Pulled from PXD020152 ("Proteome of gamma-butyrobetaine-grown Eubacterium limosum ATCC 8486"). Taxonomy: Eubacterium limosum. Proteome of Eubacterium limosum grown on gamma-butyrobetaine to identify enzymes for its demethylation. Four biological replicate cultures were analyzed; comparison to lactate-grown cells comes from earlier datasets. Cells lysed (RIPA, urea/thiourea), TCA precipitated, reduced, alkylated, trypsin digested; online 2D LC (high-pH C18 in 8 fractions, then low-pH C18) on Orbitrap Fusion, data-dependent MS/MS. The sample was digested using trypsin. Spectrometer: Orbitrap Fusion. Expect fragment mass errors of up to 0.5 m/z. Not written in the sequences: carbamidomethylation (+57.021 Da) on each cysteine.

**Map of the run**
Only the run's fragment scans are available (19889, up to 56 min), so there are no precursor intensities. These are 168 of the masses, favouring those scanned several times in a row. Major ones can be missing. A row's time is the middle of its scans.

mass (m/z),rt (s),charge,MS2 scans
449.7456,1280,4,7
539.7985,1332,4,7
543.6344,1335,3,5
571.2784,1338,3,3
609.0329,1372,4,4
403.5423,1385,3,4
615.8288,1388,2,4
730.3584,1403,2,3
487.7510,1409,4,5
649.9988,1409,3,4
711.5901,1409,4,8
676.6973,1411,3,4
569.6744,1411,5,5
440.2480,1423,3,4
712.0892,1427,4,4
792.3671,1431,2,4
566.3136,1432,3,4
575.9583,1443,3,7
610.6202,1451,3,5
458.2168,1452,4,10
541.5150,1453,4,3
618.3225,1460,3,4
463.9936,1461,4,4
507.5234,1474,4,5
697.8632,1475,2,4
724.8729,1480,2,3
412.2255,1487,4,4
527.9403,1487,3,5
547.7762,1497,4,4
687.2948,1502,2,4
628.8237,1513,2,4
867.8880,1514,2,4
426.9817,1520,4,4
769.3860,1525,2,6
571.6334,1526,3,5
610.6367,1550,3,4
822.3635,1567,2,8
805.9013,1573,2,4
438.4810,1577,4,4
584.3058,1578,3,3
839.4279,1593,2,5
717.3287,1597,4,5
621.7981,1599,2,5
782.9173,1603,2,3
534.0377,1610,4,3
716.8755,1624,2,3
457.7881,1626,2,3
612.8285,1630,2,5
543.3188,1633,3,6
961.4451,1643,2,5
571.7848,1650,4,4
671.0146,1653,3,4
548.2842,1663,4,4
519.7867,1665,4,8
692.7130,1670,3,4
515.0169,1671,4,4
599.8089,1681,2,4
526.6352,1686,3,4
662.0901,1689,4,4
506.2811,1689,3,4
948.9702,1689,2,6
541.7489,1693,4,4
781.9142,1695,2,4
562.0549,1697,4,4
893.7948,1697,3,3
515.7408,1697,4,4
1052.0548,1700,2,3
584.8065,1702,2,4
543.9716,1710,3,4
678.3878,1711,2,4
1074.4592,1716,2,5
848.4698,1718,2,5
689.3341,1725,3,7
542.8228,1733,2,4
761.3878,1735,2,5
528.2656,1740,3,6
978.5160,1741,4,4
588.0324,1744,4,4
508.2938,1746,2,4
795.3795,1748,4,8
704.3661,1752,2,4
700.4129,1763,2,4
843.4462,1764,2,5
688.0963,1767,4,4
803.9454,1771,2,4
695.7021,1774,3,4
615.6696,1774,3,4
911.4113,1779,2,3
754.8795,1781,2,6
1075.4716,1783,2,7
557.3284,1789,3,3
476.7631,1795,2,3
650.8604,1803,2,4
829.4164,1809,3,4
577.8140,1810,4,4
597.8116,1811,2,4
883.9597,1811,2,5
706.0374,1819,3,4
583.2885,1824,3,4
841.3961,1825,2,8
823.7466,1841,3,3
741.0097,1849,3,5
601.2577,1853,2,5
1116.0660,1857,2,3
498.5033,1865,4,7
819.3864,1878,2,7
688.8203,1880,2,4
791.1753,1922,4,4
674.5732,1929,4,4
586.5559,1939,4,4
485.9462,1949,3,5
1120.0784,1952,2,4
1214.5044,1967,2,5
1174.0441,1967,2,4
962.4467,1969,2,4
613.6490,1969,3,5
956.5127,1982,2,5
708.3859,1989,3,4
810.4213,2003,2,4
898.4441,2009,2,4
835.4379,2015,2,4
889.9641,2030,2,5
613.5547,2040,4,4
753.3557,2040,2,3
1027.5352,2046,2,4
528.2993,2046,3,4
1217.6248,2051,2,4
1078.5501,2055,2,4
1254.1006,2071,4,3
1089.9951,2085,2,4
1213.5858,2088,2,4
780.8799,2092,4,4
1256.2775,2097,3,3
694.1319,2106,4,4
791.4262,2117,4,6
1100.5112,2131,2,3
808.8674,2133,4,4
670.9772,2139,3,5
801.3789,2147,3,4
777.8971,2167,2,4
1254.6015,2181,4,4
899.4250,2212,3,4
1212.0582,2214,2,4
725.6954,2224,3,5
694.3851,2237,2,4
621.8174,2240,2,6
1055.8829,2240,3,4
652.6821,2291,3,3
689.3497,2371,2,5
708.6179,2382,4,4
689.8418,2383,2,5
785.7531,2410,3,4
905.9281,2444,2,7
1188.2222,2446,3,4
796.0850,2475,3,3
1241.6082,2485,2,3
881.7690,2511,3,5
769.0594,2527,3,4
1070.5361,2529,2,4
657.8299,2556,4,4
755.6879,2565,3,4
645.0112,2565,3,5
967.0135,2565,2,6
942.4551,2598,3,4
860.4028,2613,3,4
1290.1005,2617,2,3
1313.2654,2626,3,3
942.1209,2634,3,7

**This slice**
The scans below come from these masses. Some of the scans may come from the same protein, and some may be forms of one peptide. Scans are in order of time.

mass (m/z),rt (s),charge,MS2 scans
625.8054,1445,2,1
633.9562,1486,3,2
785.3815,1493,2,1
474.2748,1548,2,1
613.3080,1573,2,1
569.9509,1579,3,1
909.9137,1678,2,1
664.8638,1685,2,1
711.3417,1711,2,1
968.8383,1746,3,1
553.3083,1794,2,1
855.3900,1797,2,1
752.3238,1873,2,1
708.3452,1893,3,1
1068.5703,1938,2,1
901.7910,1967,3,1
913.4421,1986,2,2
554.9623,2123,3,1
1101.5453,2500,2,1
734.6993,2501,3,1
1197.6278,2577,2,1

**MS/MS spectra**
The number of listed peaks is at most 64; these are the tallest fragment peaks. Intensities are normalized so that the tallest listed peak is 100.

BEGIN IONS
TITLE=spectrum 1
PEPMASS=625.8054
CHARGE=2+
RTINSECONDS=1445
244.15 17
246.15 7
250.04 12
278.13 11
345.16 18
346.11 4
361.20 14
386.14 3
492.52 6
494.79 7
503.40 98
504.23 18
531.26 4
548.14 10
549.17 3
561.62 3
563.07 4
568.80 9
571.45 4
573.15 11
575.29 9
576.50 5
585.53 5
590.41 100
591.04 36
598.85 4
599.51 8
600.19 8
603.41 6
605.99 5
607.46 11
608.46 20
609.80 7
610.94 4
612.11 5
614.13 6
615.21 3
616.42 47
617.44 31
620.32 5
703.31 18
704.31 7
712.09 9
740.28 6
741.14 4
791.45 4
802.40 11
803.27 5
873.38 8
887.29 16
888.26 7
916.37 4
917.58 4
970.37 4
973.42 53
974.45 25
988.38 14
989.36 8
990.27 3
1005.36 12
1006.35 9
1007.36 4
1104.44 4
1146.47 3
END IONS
Fragment assignments:
246.15 → y2 +VK
361.20 → y3 +D
575.29 → y5 +DV
703.31 → y6 +Q
802.40 → y7 +V
916.37 → y8 +N
973.42 → y9 +G
568.80 → y10++ +Y
278.13 → b2 +NY
548.14 → b5 +GNV
1005.36 → b9
1104.44 → b10 +V
531.26 → b5-NH3
873.38 → b8-NH3
988.38 → b9-NH3
250.04 → a2
616.42 → parent-H2O++
549.17 → b5 isotope
704.31 → y6 isotope
803.27 → y7 isotope
974.45 → y9 isotope
989.36 → b9-NH3 isotope
1006.35 → b9 isotope
Assignment: NYGNVQDVDVK, probability 99%
From: Transcription termination/antitermination protein NusA (nusA, A0AAC9QXR9)

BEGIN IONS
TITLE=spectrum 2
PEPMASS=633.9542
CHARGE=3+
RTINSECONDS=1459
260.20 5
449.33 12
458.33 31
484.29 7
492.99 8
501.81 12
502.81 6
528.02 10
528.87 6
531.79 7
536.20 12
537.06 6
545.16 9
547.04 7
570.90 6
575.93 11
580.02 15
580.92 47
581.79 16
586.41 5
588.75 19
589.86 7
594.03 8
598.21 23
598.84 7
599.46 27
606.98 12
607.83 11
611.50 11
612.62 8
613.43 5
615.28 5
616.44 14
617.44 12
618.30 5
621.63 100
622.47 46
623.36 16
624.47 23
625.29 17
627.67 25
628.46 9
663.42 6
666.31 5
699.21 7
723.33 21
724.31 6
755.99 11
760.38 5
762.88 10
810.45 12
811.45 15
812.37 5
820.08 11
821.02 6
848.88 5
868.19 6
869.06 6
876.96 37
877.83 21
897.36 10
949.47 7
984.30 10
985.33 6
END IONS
Fragment assignments: none made
Assignment: unidentified

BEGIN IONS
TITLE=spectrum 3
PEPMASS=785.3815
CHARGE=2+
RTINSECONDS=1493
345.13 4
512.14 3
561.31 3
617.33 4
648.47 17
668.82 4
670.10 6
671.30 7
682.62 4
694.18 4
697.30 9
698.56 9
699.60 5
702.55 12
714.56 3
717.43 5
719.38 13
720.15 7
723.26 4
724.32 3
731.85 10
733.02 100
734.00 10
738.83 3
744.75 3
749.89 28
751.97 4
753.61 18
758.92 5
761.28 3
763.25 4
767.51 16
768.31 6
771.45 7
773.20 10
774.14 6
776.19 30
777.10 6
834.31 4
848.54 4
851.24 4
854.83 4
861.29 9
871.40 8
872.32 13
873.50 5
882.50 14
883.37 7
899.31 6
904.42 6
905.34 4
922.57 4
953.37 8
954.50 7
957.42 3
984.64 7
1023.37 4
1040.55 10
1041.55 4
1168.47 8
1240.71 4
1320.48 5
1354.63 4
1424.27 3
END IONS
Fragment assignments:
345.13 → y3 +LGR
648.47 → y6 +TTT
719.38 → y7 +A
882.50 → y8 +Y
953.37 → y9 +A
1040.55 → y10 +S
1168.47 → y11 +Q
1354.63 → y13 +DA
617.33 → b6
851.24 → b8 +AY
922.57 → b9 +A
1023.37 → b10 +T
512.14 → b5-H2O
671.30 → b7-NH3
834.31 → b8-NH3
904.42 → b9-H2O
1320.48 → b13-H2O
776.19 → parent-H2O++
883.37 → y8 isotope
1041.55 → y10 isotope
Assignment: NTDAQSAYATTTLGR, probability 99%
From: Carboxylic ester hydrolase (B2M23_01430, A0AAC9QRB8)

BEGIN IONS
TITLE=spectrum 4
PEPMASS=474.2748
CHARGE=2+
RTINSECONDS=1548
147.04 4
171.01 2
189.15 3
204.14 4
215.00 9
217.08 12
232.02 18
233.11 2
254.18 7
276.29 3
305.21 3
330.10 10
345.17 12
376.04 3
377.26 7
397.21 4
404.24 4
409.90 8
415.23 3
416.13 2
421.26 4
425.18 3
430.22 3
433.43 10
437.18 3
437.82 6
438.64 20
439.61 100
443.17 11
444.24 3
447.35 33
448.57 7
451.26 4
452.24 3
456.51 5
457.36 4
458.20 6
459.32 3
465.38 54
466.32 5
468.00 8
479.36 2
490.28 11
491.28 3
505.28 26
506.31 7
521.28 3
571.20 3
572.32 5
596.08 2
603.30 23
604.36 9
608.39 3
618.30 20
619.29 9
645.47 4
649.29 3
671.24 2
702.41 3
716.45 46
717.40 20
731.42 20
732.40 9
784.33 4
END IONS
Fragment assignments:
147.04 → y1 +K
204.14 → y2 +G
305.21 → y3 +T
404.24 → y4 +V
505.28 → y5 +T
618.30 → y6 +I
731.42 → y7 +L
217.08 → b2 +TD
330.10 → b3 +L
443.17 → b4 +I
425.18 → b4-H2O
465.38 → parent-H2O++
444.24 → b4 isotope
506.31 → y5 isotope
619.29 → y6 isotope
732.40 → y7 isotope
Assignment: TDLITVTGK, probability 99%
From: Dihydroxy-acid dehydratase (ilvD, A0ABT5USW9)

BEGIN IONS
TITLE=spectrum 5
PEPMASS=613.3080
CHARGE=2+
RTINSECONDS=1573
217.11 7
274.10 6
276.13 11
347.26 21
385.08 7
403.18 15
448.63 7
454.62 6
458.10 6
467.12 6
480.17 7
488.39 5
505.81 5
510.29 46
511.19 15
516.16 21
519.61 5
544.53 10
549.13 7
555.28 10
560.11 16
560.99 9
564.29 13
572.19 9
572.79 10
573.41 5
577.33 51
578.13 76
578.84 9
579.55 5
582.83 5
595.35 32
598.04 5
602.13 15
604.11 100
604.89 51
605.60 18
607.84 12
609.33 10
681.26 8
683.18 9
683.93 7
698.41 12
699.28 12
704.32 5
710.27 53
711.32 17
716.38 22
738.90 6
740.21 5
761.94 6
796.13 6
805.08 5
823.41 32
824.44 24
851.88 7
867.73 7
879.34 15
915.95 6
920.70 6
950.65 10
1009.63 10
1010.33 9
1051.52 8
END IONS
Fragment assignments:
276.13 → y2 +TR
347.26 → y3 +A
510.29 → y4 +Y
609.33 → y5 +V
710.27 → y6 +T
823.41 → y7 +I
1009.63 → y9 +GE
217.11 → b2 +DT
274.10 → b3 +G
403.18 → b4 +E
516.16 → b5 +I
716.38 → b7 +TV
879.34 → b8 +Y
1051.52 → b10 +AT
385.08 → b4-H2O
698.41 → b7-H2O
604.11 → parent-H2O++
511.19 → y4 isotope
711.32 → y6 isotope
Assignment: DTGEITVYATR, probability 99%
From: Transcription termination/antitermination protein NusA (nusA, A0AAC9QXR9)

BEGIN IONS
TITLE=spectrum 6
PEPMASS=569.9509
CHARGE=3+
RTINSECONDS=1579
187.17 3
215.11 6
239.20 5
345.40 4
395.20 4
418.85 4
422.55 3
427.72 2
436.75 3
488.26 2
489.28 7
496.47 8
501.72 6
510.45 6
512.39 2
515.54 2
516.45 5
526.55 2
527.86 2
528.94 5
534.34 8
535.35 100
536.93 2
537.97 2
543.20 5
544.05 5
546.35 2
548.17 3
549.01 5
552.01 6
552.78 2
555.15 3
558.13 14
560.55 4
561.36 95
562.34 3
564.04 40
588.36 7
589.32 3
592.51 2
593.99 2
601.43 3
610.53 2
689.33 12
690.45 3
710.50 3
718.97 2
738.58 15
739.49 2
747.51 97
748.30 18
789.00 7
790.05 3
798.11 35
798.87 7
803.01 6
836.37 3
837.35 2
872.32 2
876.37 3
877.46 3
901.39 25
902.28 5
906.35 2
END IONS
Fragment assignments:
489.28 → y4
588.36 → y5 +V
689.33 → y6 +T
836.37 → y7 +F
418.85 → y7++
558.13 → y9++ +DY
718.97 → y12++ +ANH
747.51 → y13++ +G
798.11 → y14++ +T
215.11 → b2 +IT
872.32 → b8
738.58 → y13-H2O++
187.17 → a2
564.04 → parent-H2O+++
589.32 → y5 isotope
690.45 → y6 isotope
837.35 → y7 isotope
Assignment: ITGANHDYFTVENVK, probability 99%
From: MacB protein (B2M23_15270, A0AAC9QW10)

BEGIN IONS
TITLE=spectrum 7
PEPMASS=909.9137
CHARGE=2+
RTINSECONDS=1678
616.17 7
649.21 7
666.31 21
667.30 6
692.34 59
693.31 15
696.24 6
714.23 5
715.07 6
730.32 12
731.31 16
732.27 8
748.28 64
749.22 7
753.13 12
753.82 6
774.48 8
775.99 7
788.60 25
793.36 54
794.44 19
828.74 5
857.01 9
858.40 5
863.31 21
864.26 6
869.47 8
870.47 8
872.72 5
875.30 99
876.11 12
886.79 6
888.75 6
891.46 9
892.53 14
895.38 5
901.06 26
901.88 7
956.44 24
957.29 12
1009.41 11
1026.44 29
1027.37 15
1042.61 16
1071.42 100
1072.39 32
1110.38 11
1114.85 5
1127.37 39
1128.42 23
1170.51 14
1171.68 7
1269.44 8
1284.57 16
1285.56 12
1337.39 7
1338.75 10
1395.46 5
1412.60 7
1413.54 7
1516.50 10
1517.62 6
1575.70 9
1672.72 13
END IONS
Fragment assignments:
692.34 → y6
793.36 → y7 +T
956.44 → y8 +Y
1071.42 → y9 +D
1170.51 → y10 +V
1284.57 → y11 +N
1412.60 → y12 +Q
1575.70 → y13 +Y
788.60 → y13++
649.21 → b5
748.28 → b6 +V
863.31 → b7 +D
1026.44 → b8 +Y
1127.37 → b9 +T
1516.50 → b12 +PYE
1672.72 → b14 +GV
730.32 → b6-H2O
731.31 → b6-NH3
1009.41 → b8-NH3
1110.38 → b9-NH3
901.06 → parent-H2O++
693.31 → y6 isotope
732.27 → b6-NH3 isotope
749.22 → b6 isotope
794.44 → y7 isotope
864.26 → b7 isotope
957.29 → y8 isotope
1027.37 → b8 isotope
1072.39 → y9 isotope
1128.42 → b9 isotope
1171.68 → y10 isotope
1285.56 → y11 isotope
1413.54 → y12 isotope
1517.62 → b12 isotope
Assignment: DQYQNVDYTPYEGVK, probability 99%
From: Dihydropyrimidinase (B2M23_18875, A0AAC9QXK2)

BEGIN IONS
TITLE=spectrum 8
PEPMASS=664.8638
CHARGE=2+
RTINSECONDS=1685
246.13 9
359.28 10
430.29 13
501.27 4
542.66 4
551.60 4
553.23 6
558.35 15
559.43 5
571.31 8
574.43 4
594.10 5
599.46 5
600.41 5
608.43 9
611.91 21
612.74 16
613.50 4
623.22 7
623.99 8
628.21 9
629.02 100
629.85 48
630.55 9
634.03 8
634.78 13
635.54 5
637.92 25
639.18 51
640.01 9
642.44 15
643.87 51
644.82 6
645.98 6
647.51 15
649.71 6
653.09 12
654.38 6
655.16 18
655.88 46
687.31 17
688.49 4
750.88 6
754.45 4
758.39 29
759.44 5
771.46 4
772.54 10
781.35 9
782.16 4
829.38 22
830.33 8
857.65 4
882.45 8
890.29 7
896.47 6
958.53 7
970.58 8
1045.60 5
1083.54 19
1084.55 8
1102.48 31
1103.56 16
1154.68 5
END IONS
Fragment assignments:
246.13 → y2 +AR
359.28 → y3 +L
430.29 → y4 +A
558.35 → y5 +Q
687.31 → y6 +E
758.39 → y7 +A
829.38 → y8 +A
958.53 → y9 +E
1045.60 → y10 +S
1102.48 → y11 +G
608.43 → y12++ +L
571.31 → b6
642.44 → b7 +A
771.46 → b8 +E
970.58 → b10 +QA
1083.54 → b11 +L
1154.68 → b12 +A
553.23 → b6-H2O
882.45 → b9-NH3
655.88 → parent-H2O++
559.43 → y5 isotope
688.49 → y6 isotope
759.44 → y7 isotope
830.33 → y8 isotope
1103.56 → y11 isotope
Assignment: ILGSEAAEQALAR, probability 99%
From: Carboxylic ester hydrolase (B2M23_01430, A0AAC9QRB8)

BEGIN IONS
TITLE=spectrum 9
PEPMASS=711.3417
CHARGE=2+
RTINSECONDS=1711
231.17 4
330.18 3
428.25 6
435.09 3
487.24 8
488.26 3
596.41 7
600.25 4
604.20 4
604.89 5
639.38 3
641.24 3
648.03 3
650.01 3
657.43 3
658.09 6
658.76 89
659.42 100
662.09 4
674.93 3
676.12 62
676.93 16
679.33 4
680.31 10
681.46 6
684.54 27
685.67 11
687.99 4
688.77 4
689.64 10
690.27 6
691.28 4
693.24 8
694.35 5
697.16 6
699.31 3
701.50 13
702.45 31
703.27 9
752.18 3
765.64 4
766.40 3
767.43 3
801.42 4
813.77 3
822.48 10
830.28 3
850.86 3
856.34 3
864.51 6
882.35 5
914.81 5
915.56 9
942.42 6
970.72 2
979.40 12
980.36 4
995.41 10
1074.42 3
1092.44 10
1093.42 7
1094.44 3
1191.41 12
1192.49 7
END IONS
Fragment assignments:
435.09 → y4
979.40 → y8
1092.44 → y9 +I
1191.41 → y10 +V
596.41 → y10++
231.17 → b2 +VM
801.42 → b7
604.20 → y5-NH3
702.45 → parent-H2O++
980.36 → y8 isotope
1093.42 → y9 isotope
1192.49 → y10 isotope
Assignment: VMVIDDQWSSNK, probability 90%
From: Carboxylic ester hydrolase (B2M23_01430, A0AAC9QRB8)

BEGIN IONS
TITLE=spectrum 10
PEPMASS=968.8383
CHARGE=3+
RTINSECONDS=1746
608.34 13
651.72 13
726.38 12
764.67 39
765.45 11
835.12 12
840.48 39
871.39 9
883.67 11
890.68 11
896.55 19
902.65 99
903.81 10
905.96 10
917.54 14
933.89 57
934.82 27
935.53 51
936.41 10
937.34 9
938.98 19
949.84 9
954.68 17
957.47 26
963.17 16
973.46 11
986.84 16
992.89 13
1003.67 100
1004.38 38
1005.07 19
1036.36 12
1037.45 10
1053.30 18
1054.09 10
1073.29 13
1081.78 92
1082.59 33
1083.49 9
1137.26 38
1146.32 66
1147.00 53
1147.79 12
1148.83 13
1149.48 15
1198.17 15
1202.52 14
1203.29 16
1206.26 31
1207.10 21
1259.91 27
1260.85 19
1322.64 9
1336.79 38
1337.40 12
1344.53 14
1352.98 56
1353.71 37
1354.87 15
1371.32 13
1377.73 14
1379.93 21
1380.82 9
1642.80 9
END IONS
Fragment assignments:
608.34 → y5
1003.67 → y17++
1053.30 → y18++ +V
1081.78 → y19++ +G
1146.32 → y20++ +E
1259.91 → y22++ +NI
840.48 → y22+++
1352.98 → y24++ +GE
1036.36 → b10
1377.73 → b13 +NLN
986.84 → b18++
1149.48 → b21++ +PVE
1206.26 → b22++ +N
1379.93 → b25++ +PYS
726.38 → b7-NH3
764.67 → y13++ or y20+++
1202.52 → y10 or y21++
963.17 → parent-H2O+++
Assignment: TVGENIEGVHNLNPEVIRPVENPYSK, probability 99%
From: Dihydroxy-acid dehydratase (ilvD, A0ABT5USW9)

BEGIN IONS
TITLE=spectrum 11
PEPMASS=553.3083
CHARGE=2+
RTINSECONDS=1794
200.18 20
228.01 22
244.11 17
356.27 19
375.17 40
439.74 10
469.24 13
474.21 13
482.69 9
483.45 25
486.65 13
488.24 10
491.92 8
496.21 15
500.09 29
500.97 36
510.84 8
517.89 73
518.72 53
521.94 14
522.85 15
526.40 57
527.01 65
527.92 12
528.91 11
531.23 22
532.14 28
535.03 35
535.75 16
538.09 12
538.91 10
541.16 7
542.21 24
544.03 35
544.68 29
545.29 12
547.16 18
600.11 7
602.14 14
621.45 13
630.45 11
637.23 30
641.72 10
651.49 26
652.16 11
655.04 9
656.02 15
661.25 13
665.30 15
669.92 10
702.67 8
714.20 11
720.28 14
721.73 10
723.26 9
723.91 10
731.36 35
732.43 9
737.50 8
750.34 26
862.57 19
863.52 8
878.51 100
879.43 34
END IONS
Fragment assignments:
244.11 → y2 +PK
375.17 → y3 +M
474.21 → y4 +V
637.23 → y5 +Y
750.34 → y6 +L
878.51 → y7 +Q
439.74 → y7++
228.01 → b2 +NI
356.27 → b3 +Q
469.24 → b4 +L
731.36 → b6 +YV
862.57 → b7 +M
200.18 → a2
544.03 → parent-H2O++
732.43 → b6 isotope
863.52 → b7 isotope
879.43 → y7 isotope
Assignment: NIQLYVMPK, probability 99%
From: MacB protein (B2M23_15270, A0AAC9QW10)

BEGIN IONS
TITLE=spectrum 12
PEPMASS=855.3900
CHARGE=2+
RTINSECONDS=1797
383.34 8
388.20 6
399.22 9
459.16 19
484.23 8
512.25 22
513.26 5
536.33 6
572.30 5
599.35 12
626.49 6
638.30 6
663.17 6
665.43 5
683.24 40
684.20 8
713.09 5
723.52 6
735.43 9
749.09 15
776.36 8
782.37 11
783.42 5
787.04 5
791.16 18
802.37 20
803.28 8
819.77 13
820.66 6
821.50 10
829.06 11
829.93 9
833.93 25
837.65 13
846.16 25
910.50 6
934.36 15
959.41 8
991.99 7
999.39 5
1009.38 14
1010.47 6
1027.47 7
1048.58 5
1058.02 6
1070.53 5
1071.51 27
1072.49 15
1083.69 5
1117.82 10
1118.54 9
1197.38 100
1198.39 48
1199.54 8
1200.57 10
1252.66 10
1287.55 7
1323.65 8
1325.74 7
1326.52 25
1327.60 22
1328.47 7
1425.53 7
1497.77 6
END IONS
Fragment assignments:
626.49 → y6
683.24 → y7 +G
782.37 → y8 +V
1200.57 → y12
1287.55 → y13 +S
1027.47 → b10
665.43 → y7-H2O
910.50 → b9-H2O
1009.38 → b10-H2O
999.39 → a10
846.16 → parent-H2O++
684.20 → y7 isotope
783.42 → y8 isotope
1010.47 → b10-H2O isotope
Assignment: TSFSSMSEAVGSYTAGK, probability 90%
From: Dihydroxy-acid dehydratase (ilvD, A0ABT5USW9)

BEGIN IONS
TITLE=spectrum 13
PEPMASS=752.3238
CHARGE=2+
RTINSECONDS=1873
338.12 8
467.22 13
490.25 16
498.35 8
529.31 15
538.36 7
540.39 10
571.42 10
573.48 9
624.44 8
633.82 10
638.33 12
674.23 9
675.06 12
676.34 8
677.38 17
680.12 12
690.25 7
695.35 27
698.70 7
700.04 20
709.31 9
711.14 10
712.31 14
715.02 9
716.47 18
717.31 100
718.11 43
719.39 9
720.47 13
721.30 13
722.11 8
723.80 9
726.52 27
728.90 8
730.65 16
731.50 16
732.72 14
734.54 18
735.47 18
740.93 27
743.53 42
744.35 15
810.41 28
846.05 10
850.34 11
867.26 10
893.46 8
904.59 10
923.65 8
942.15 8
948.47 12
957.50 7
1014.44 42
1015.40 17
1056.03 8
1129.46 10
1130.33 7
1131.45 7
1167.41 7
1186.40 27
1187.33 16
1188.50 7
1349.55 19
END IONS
Fragment assignments: none made
Assignment: unidentified

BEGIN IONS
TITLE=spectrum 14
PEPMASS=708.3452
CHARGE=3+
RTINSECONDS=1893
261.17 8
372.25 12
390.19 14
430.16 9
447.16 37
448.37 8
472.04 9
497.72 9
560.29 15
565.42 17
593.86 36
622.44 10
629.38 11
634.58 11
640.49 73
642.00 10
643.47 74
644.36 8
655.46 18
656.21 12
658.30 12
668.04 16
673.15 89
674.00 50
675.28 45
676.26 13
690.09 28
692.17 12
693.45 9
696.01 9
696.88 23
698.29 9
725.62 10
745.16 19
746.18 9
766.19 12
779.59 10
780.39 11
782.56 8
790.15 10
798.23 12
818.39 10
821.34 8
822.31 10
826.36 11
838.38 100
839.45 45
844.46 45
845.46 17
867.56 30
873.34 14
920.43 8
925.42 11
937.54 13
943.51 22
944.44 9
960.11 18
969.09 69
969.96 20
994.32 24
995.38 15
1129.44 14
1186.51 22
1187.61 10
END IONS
Fragment assignments:
261.17 → y2 +NK
390.19 → y3 +E
447.16 → y4 +G
560.29 → y5 +L
675.28 → y6 +D
838.38 → y7 +Y
937.54 → y8 +V
994.32 → y9 +G
497.72 → y9++
640.49 → y12++ +VDA
690.09 → y13++ +V
725.62 → y14++ +A
969.09 → y18++
745.16 → b7
844.46 → b8 +V
943.51 → b9 +V
1129.44 → b11 +DA
565.42 → b11++
1186.51 → b12 +G
593.86 → b12++
643.47 → b13++ +V
782.56 → b15++ +YD
867.56 → b17++ +LG
430.16 → y4-NH3
658.30 → y6-NH3
821.34 → y7-NH3
920.43 → y8-NH3
656.21 → b6-H2O
826.36 → b8-H2O
925.42 → b9-H2O
676.26 → y6 isotope
746.18 → b7 isotope
839.45 → y7 isotope
845.46 → b8 isotope
944.44 → b9 isotope
995.38 → y9 isotope
1187.61 → b12 isotope
Assignment: SVEETQAVVDAGVYDLGENK, probability 99%
From: Pyridoxal phosphate homeostasis protein (B2M23_09955, A0AAC9QUB6)

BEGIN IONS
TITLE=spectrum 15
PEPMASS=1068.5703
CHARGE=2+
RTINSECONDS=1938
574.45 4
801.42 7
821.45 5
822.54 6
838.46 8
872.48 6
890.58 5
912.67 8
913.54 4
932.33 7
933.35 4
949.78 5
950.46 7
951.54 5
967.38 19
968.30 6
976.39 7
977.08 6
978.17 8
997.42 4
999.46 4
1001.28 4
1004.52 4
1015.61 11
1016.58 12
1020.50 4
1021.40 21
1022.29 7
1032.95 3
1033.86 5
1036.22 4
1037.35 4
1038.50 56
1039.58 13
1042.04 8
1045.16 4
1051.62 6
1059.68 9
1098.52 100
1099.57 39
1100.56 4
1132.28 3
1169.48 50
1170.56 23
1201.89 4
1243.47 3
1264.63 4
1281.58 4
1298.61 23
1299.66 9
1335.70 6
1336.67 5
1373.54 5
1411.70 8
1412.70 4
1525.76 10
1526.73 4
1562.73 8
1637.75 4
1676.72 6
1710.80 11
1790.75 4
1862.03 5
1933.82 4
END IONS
Fragment assignments:
801.42 → y8
872.48 → y9 +A
1098.52 → y11 +PE
1169.48 → y12 +A
1298.61 → y13 +E
1411.70 → y14 +L
1525.76 → y15 +N
1710.80 → y17 +GQ
912.67 → y18++ +I
976.39 → y19++ +Q
838.46 → b8
967.38 → b9 +E
1038.50 → b10 +A
1264.63 → b12 +PE
1335.70 → b13 +A
1562.73 → b15 +NI
1790.75 → b17 +ID
1862.03 → b18 +A
1281.58 → y13-NH3
821.45 → b8-NH3
950.46 → b9-NH3
1020.50 → b10-H2O
1021.40 → b10-NH3
1059.68 → parent-H2O++
951.54 → b9-NH3 isotope
968.30 → b9 isotope
1022.29 → b10-NH3 isotope
1039.58 → b10 isotope
1099.57 → y11 isotope
1170.56 → y12 isotope
1299.66 → y13 isotope
1336.67 → b13 isotope
1412.70 → y14 isotope
1526.73 → y15 isotope
Assignment: IAQIGQNLEAPEANIIDAAGK, probability 99%
From: Dihydropyrimidinase (B2M23_18875, A0AAC9QXK2)

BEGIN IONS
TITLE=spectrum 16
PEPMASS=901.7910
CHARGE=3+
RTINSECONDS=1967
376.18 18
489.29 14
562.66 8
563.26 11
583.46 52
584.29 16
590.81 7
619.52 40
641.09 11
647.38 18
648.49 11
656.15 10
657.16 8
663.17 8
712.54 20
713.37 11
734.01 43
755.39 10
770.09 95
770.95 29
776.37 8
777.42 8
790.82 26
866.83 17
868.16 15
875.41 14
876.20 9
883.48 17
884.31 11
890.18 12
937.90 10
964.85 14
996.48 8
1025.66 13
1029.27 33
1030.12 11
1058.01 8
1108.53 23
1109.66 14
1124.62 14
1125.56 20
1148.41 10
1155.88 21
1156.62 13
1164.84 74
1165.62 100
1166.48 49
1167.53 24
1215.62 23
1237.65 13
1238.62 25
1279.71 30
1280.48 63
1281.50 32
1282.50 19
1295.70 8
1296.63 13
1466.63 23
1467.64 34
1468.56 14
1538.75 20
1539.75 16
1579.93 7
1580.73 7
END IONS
Fragment assignments:
376.18 → y3 +TQK
489.29 → y4 +I
647.38 → y6 +GT
776.37 → y7 +E
1165.62 → y10 +PEY
583.46 → y10++
1280.48 → y11 +D
1466.63 → y12 +W
734.01 → y12++
1579.93 → y13 +I
790.82 → y13++
1124.62 → b12
563.26 → b12++
1237.65 → b13 +I
619.52 → b13++
712.54 → b14++ +W
1538.75 → b15 +D
770.09 → b15++
964.85 → b18++ +PEY
1029.27 → b19++ +E
1164.84 → b22++ +GTI
1166.48 → y10 isotope
1281.50 → y11 isotope
1539.75 → b15 isotope
Assignment: GALKPGSDADIVIWDPEYEGTITQK, probability 90%
From: Dihydropyrimidinase (B2M23_18875, A0AAC9QXK2)

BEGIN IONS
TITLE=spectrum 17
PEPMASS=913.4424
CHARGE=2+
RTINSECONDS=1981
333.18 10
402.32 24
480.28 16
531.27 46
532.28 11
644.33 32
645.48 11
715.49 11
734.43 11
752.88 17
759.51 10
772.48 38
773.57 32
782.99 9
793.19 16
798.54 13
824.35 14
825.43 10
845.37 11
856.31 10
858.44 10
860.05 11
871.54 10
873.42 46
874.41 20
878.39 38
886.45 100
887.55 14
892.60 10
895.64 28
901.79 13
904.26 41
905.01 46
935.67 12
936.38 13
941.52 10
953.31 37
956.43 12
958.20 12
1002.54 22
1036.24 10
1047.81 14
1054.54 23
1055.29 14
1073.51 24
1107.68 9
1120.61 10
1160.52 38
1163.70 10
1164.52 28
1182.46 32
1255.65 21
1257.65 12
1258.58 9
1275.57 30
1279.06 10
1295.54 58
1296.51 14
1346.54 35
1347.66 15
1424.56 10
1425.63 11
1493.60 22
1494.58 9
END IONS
Fragment assignments:
402.32 → y3 +NLR
531.27 → y4 +E
644.33 → y5 +I
715.49 → y6 +A
772.48 → y7 +G
873.42 → y8 +T
1002.54 → y9 +E
1073.51 → y10 +A
1160.52 → y11 +S
1275.57 → y12 +D
1346.54 → y13 +A
1493.60 → y14 +F
782.99 → y15++ +A
333.18 → b3 +NFA
480.28 → b4 +F
824.35 → b8
953.31 → b9 +E
1054.54 → b10 +T
1182.46 → b12 +GA
1295.54 → b13 +I
1424.56 → b14 +E
936.38 → b9-NH3
1164.52 → b12-H2O
904.26 → parent-H2O++
532.28 → y4 isotope
645.48 → y5 isotope
874.41 → y8 isotope
1296.51 → b13 isotope
1347.66 → y13 isotope
1425.63 → b14 isotope
1494.58 → y14 isotope
Assignment: NFAFADSAETGAIENLR, probability 99%
From: Holliday junction branch migration complex subunit RuvA (ruvA, A0AAC9W2U5)

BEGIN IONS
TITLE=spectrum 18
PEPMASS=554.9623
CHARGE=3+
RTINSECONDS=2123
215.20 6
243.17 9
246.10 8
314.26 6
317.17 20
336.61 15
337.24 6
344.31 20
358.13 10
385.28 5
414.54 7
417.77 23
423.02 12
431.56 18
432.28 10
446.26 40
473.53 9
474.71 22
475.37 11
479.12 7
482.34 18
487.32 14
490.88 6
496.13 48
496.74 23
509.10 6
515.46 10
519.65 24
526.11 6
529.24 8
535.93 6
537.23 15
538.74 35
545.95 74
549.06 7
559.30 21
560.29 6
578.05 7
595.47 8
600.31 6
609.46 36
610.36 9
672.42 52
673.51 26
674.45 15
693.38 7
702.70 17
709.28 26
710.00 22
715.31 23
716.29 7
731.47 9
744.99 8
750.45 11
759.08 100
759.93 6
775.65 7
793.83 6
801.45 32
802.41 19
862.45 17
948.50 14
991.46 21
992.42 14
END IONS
Fragment assignments:
246.10 → y2 +VK
317.17 → y3 +A
446.26 → y4 +E
559.30 → y5 +L
672.42 → y6 +I
801.45 → y7 +E
948.50 → y8 +F
474.71 → y8++
731.47 → y12++
715.31 → b6
358.13 → b6++
862.45 → b7 +F
431.56 → b7++
991.46 → b8 +E
496.13 → b8++
609.46 → b10++ +IL
709.28 → b12++ +EA
759.08 → b13++ +V
487.32 → b8-H2O++
600.31 → b10-H2O++
549.06 → parent-H2O+++
560.29 → y5 isotope
673.51 → y6 isotope
716.29 → b6 isotope
802.41 → y7 isotope
992.42 → b8 isotope
Assignment: SNDREIFEILEAVK, probability 99%
From: Dihydropyrimidinase (B2M23_18875, A0AAC9QXK2)

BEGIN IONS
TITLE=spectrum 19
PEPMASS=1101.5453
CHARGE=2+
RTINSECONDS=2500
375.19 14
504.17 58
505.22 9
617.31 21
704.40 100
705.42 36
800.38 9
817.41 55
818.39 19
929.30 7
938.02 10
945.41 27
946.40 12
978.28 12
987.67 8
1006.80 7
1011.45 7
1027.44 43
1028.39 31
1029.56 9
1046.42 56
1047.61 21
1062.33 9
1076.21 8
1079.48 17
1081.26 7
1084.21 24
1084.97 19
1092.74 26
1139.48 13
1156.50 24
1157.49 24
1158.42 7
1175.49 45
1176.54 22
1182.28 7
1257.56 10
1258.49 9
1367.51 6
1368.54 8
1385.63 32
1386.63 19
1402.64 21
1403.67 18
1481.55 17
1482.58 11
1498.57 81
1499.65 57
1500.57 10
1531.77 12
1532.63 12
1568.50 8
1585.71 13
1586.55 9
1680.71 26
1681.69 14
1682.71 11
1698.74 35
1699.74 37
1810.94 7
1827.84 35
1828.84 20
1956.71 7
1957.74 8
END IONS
Fragment assignments:
375.19 → y3 +EAR
504.17 → y4 +E
617.31 → y5 +L
704.40 → y6 +S
817.41 → y7 +I
945.41 → y8 +Q
1046.42 → y9 +T
1175.49 → y10 +E
1402.64 → y12 +NL
1531.77 → y13 +E
938.02 → y16++ +EDV
987.67 → y17++ +V
1027.44 → b9
1156.50 → b10 +E
1257.56 → b11 +T
1385.63 → b12 +Q
1498.57 → b13 +I
1585.71 → b14 +S
1698.74 → b15 +L
1827.84 → b16 +E
1157.49 → y10-H2O
1139.48 → b10-NH3
1367.51 → b12-H2O
1368.54 → b12-NH3
1481.55 → b13-NH3
1680.71 → b15-H2O
1810.94 → b16-NH3
800.38 → b7 or y7-NH3
1092.74 → parent-H2O++
505.22 → y4 isotope
705.42 → y6 isotope
818.39 → y7 isotope
946.40 → y8 isotope
1028.39 → b9 isotope
1047.61 → y9 isotope
1176.54 → y10 isotope
1258.49 → b11 isotope
1386.63 → b12 isotope
1403.67 → y12 isotope
1482.58 → b13-NH3 isotope
1499.65 → b13 isotope
1532.63 → y13 isotope
1586.55 → b14 isotope
1681.69 → b15-H2O isotope
1699.74 → b15 isotope
1828.84 → b16 isotope
Assignment: DIVEDVENLETQISLEEAR, probability 99%
From: Transcription termination/antitermination protein NusA (nusA, A0AAC9QXR9)

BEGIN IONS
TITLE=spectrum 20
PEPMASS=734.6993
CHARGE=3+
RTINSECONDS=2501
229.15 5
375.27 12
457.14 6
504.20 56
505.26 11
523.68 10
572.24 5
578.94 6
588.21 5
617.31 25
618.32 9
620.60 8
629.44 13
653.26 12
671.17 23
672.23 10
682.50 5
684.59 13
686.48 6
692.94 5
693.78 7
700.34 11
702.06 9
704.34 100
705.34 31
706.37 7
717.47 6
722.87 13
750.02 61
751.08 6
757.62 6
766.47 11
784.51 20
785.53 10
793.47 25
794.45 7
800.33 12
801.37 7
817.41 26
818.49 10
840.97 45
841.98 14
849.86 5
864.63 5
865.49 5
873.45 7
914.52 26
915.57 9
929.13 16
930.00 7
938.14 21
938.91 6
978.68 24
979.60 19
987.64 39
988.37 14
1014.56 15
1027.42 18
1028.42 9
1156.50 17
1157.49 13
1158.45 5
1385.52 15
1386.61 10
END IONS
The same neutral mass as scan 19, in a different charge state and at about the same time. Recurring here: scan 19's b12, y3, y4, y5, y6, y7, y16++ and y17++.
Fragment assignments:
375.27 → y3 +EAR
504.20 → y4 +E
617.31 → y5 +L
704.34 → y6 +S
817.41 → y7 +I
523.68 → y9++ +TQ
588.21 → y10++ +E
702.06 → y12++ +NL
766.47 → y13++ +E
873.45 → y15++ +DV
938.14 → y16++ +E
987.64 → y17++ +V
457.14 → b4
572.24 → b5 +D
671.17 → b6 +V
800.33 → b7 +E
1027.42 → b9 +NL
1156.50 → b10 +E
578.94 → b10++
629.44 → b11++ +T
1385.52 → b12 +Q
750.02 → b13++ +I
793.47 → b14++ +S
849.86 → b15++ +L
1014.56 → b18++ +EEA
692.94 → y12-H2O++
864.63 → y15-H2O++
929.13 → y16-H2O++
653.26 → b6-H2O
784.51 → b14-H2O++
840.97 → b15-H2O++
914.52 → b16++ or b8
978.68 → y17-H2O++ or b17++
505.26 → y4 isotope
618.32 → y5 isotope
672.23 → b6 isotope
705.34 → y6 isotope
801.37 → b7 isotope
818.49 → y7 isotope
1028.42 → b9 isotope
1157.49 → b10 isotope
1386.61 → b12 isotope
Assignment: DIVEDVENLETQISLEEAR, probability 99%
From: Transcription termination/antitermination protein NusA (nusA, A0AAC9QXR9)

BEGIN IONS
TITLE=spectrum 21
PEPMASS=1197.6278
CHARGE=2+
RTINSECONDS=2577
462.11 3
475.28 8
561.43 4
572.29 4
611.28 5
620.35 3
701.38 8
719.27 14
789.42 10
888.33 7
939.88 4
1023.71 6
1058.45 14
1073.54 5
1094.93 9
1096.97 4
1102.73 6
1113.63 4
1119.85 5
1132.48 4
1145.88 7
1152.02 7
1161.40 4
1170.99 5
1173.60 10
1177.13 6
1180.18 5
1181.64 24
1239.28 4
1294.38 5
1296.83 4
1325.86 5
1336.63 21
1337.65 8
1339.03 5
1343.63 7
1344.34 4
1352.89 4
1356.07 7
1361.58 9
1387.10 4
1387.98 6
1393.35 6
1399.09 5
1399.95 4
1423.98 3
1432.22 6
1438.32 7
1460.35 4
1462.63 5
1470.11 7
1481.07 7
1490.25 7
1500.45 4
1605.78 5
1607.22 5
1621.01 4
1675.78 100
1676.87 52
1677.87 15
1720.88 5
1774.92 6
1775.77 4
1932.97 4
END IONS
Fragment assignments:
462.11 → y4
789.42 → y7 +DIV
1173.60 → y11
1336.63 → y12 +Y
1675.78 → y15 +PEI
1774.92 → y16 +V
620.35 → b5
719.27 → b6 +V
1605.78 → b14
1720.88 → b15 +D
1932.97 → b17 +IV
701.38 → b6-H2O
1058.45 → b9 or y10
1337.65 → y12 isotope
1676.87 → y15 isotope
1775.77 → y16 isotope
Assignment: LFETEVPEIYDGIVDIVSISR, probability 99%
From: Transcription termination/antitermination protein NusA (nusA, A0AAC9QXR9)

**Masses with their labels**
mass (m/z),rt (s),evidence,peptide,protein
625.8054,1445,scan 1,NYGNVQDVDVK,nusA
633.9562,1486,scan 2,no label,-
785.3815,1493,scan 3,NTDAQSAYATTTLGR,Carboxylic ester hydrolase (A0AAC9QRB8)
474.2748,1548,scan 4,TDLITVTGK,ilvD
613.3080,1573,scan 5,DTGEITVYATR,nusA
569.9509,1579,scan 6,ITGANHDYFTVENVK,MacB protein (A0AAC9QW10)
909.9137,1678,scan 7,DQYQNVDYTPYEGVK,Dihydropyrimidinase (A0AAC9QXK2)
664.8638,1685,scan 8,ILGSEAAEQALAR,Carboxylic ester hydrolase (A0AAC9QRB8)
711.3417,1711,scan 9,VMVIDDQWSSNK,Carboxylic ester hydrolase (A0AAC9QRB8)
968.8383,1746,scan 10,TVGENIEGVHNLNPEVIRPVENPYSK,ilvD
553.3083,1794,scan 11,NIQLYVMPK,MacB protein (A0AAC9QW10)
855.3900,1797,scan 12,TSFSSMSEAVGSYTAGK,ilvD
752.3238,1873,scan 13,no label,-
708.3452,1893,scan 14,SVEETQAVVDAGVYDLGENK,Pyridoxal phosphate homeostasis protein (A0AAC9QUB6)
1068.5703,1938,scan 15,IAQIGQNLEAPEANIIDAAGK,Dihydropyrimidinase (A0AAC9QXK2)
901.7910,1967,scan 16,GALKPGSDADIVIWDPEYEGTITQK,Dihydropyrimidinase (A0AAC9QXK2)
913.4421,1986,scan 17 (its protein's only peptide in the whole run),NFAFADSAETGAIENLR,ruvA (rests on one peptide)
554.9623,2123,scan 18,SNDREIFEILEAVK,Dihydropyrimidinase (A0AAC9QXK2)
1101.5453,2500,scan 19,DIVEDVENLETQISLEEAR,nusA
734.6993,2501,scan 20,DIVEDVENLETQISLEEAR,nusA
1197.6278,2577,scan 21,LFETEVPEIYDGIVDIVSISR,nusA

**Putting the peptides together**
- Scans 1, 5, 19, 20 and 21: 4 peptides of Transcription termination/antitermination protein NusA (nusA, A0AAC9QXR9). These scans cover residues 38-48, 52-81 and 207-227 of its 411 residues.
- Scans 3, 8 and 9: 3 peptides of Carboxylic ester hydrolase (B2M23_01430, A0AAC9QRB8). These scans cover residues 32-46, 369-381 and 501-512 of its 529 residues.
- Scans 4, 10 and 12: 3 peptides of Dihydroxy-acid dehydratase (ilvD, A0ABT5USW9). These scans cover residues 155-171 and 335-369 of its 552 residues.
- Scans 6 and 11: 2 peptides of MacB protein (B2M23_15270, A0AAC9QW10). These scans cover residues 60-68 and 123-137 of its 418 residues.
- Scans 7, 15, 16 and 18: 4 peptides of Dihydropyrimidinase (B2M23_18875, A0AAC9QXK2). These scans cover residues 29-49, 160-173 and 382-421 of its 458 residues.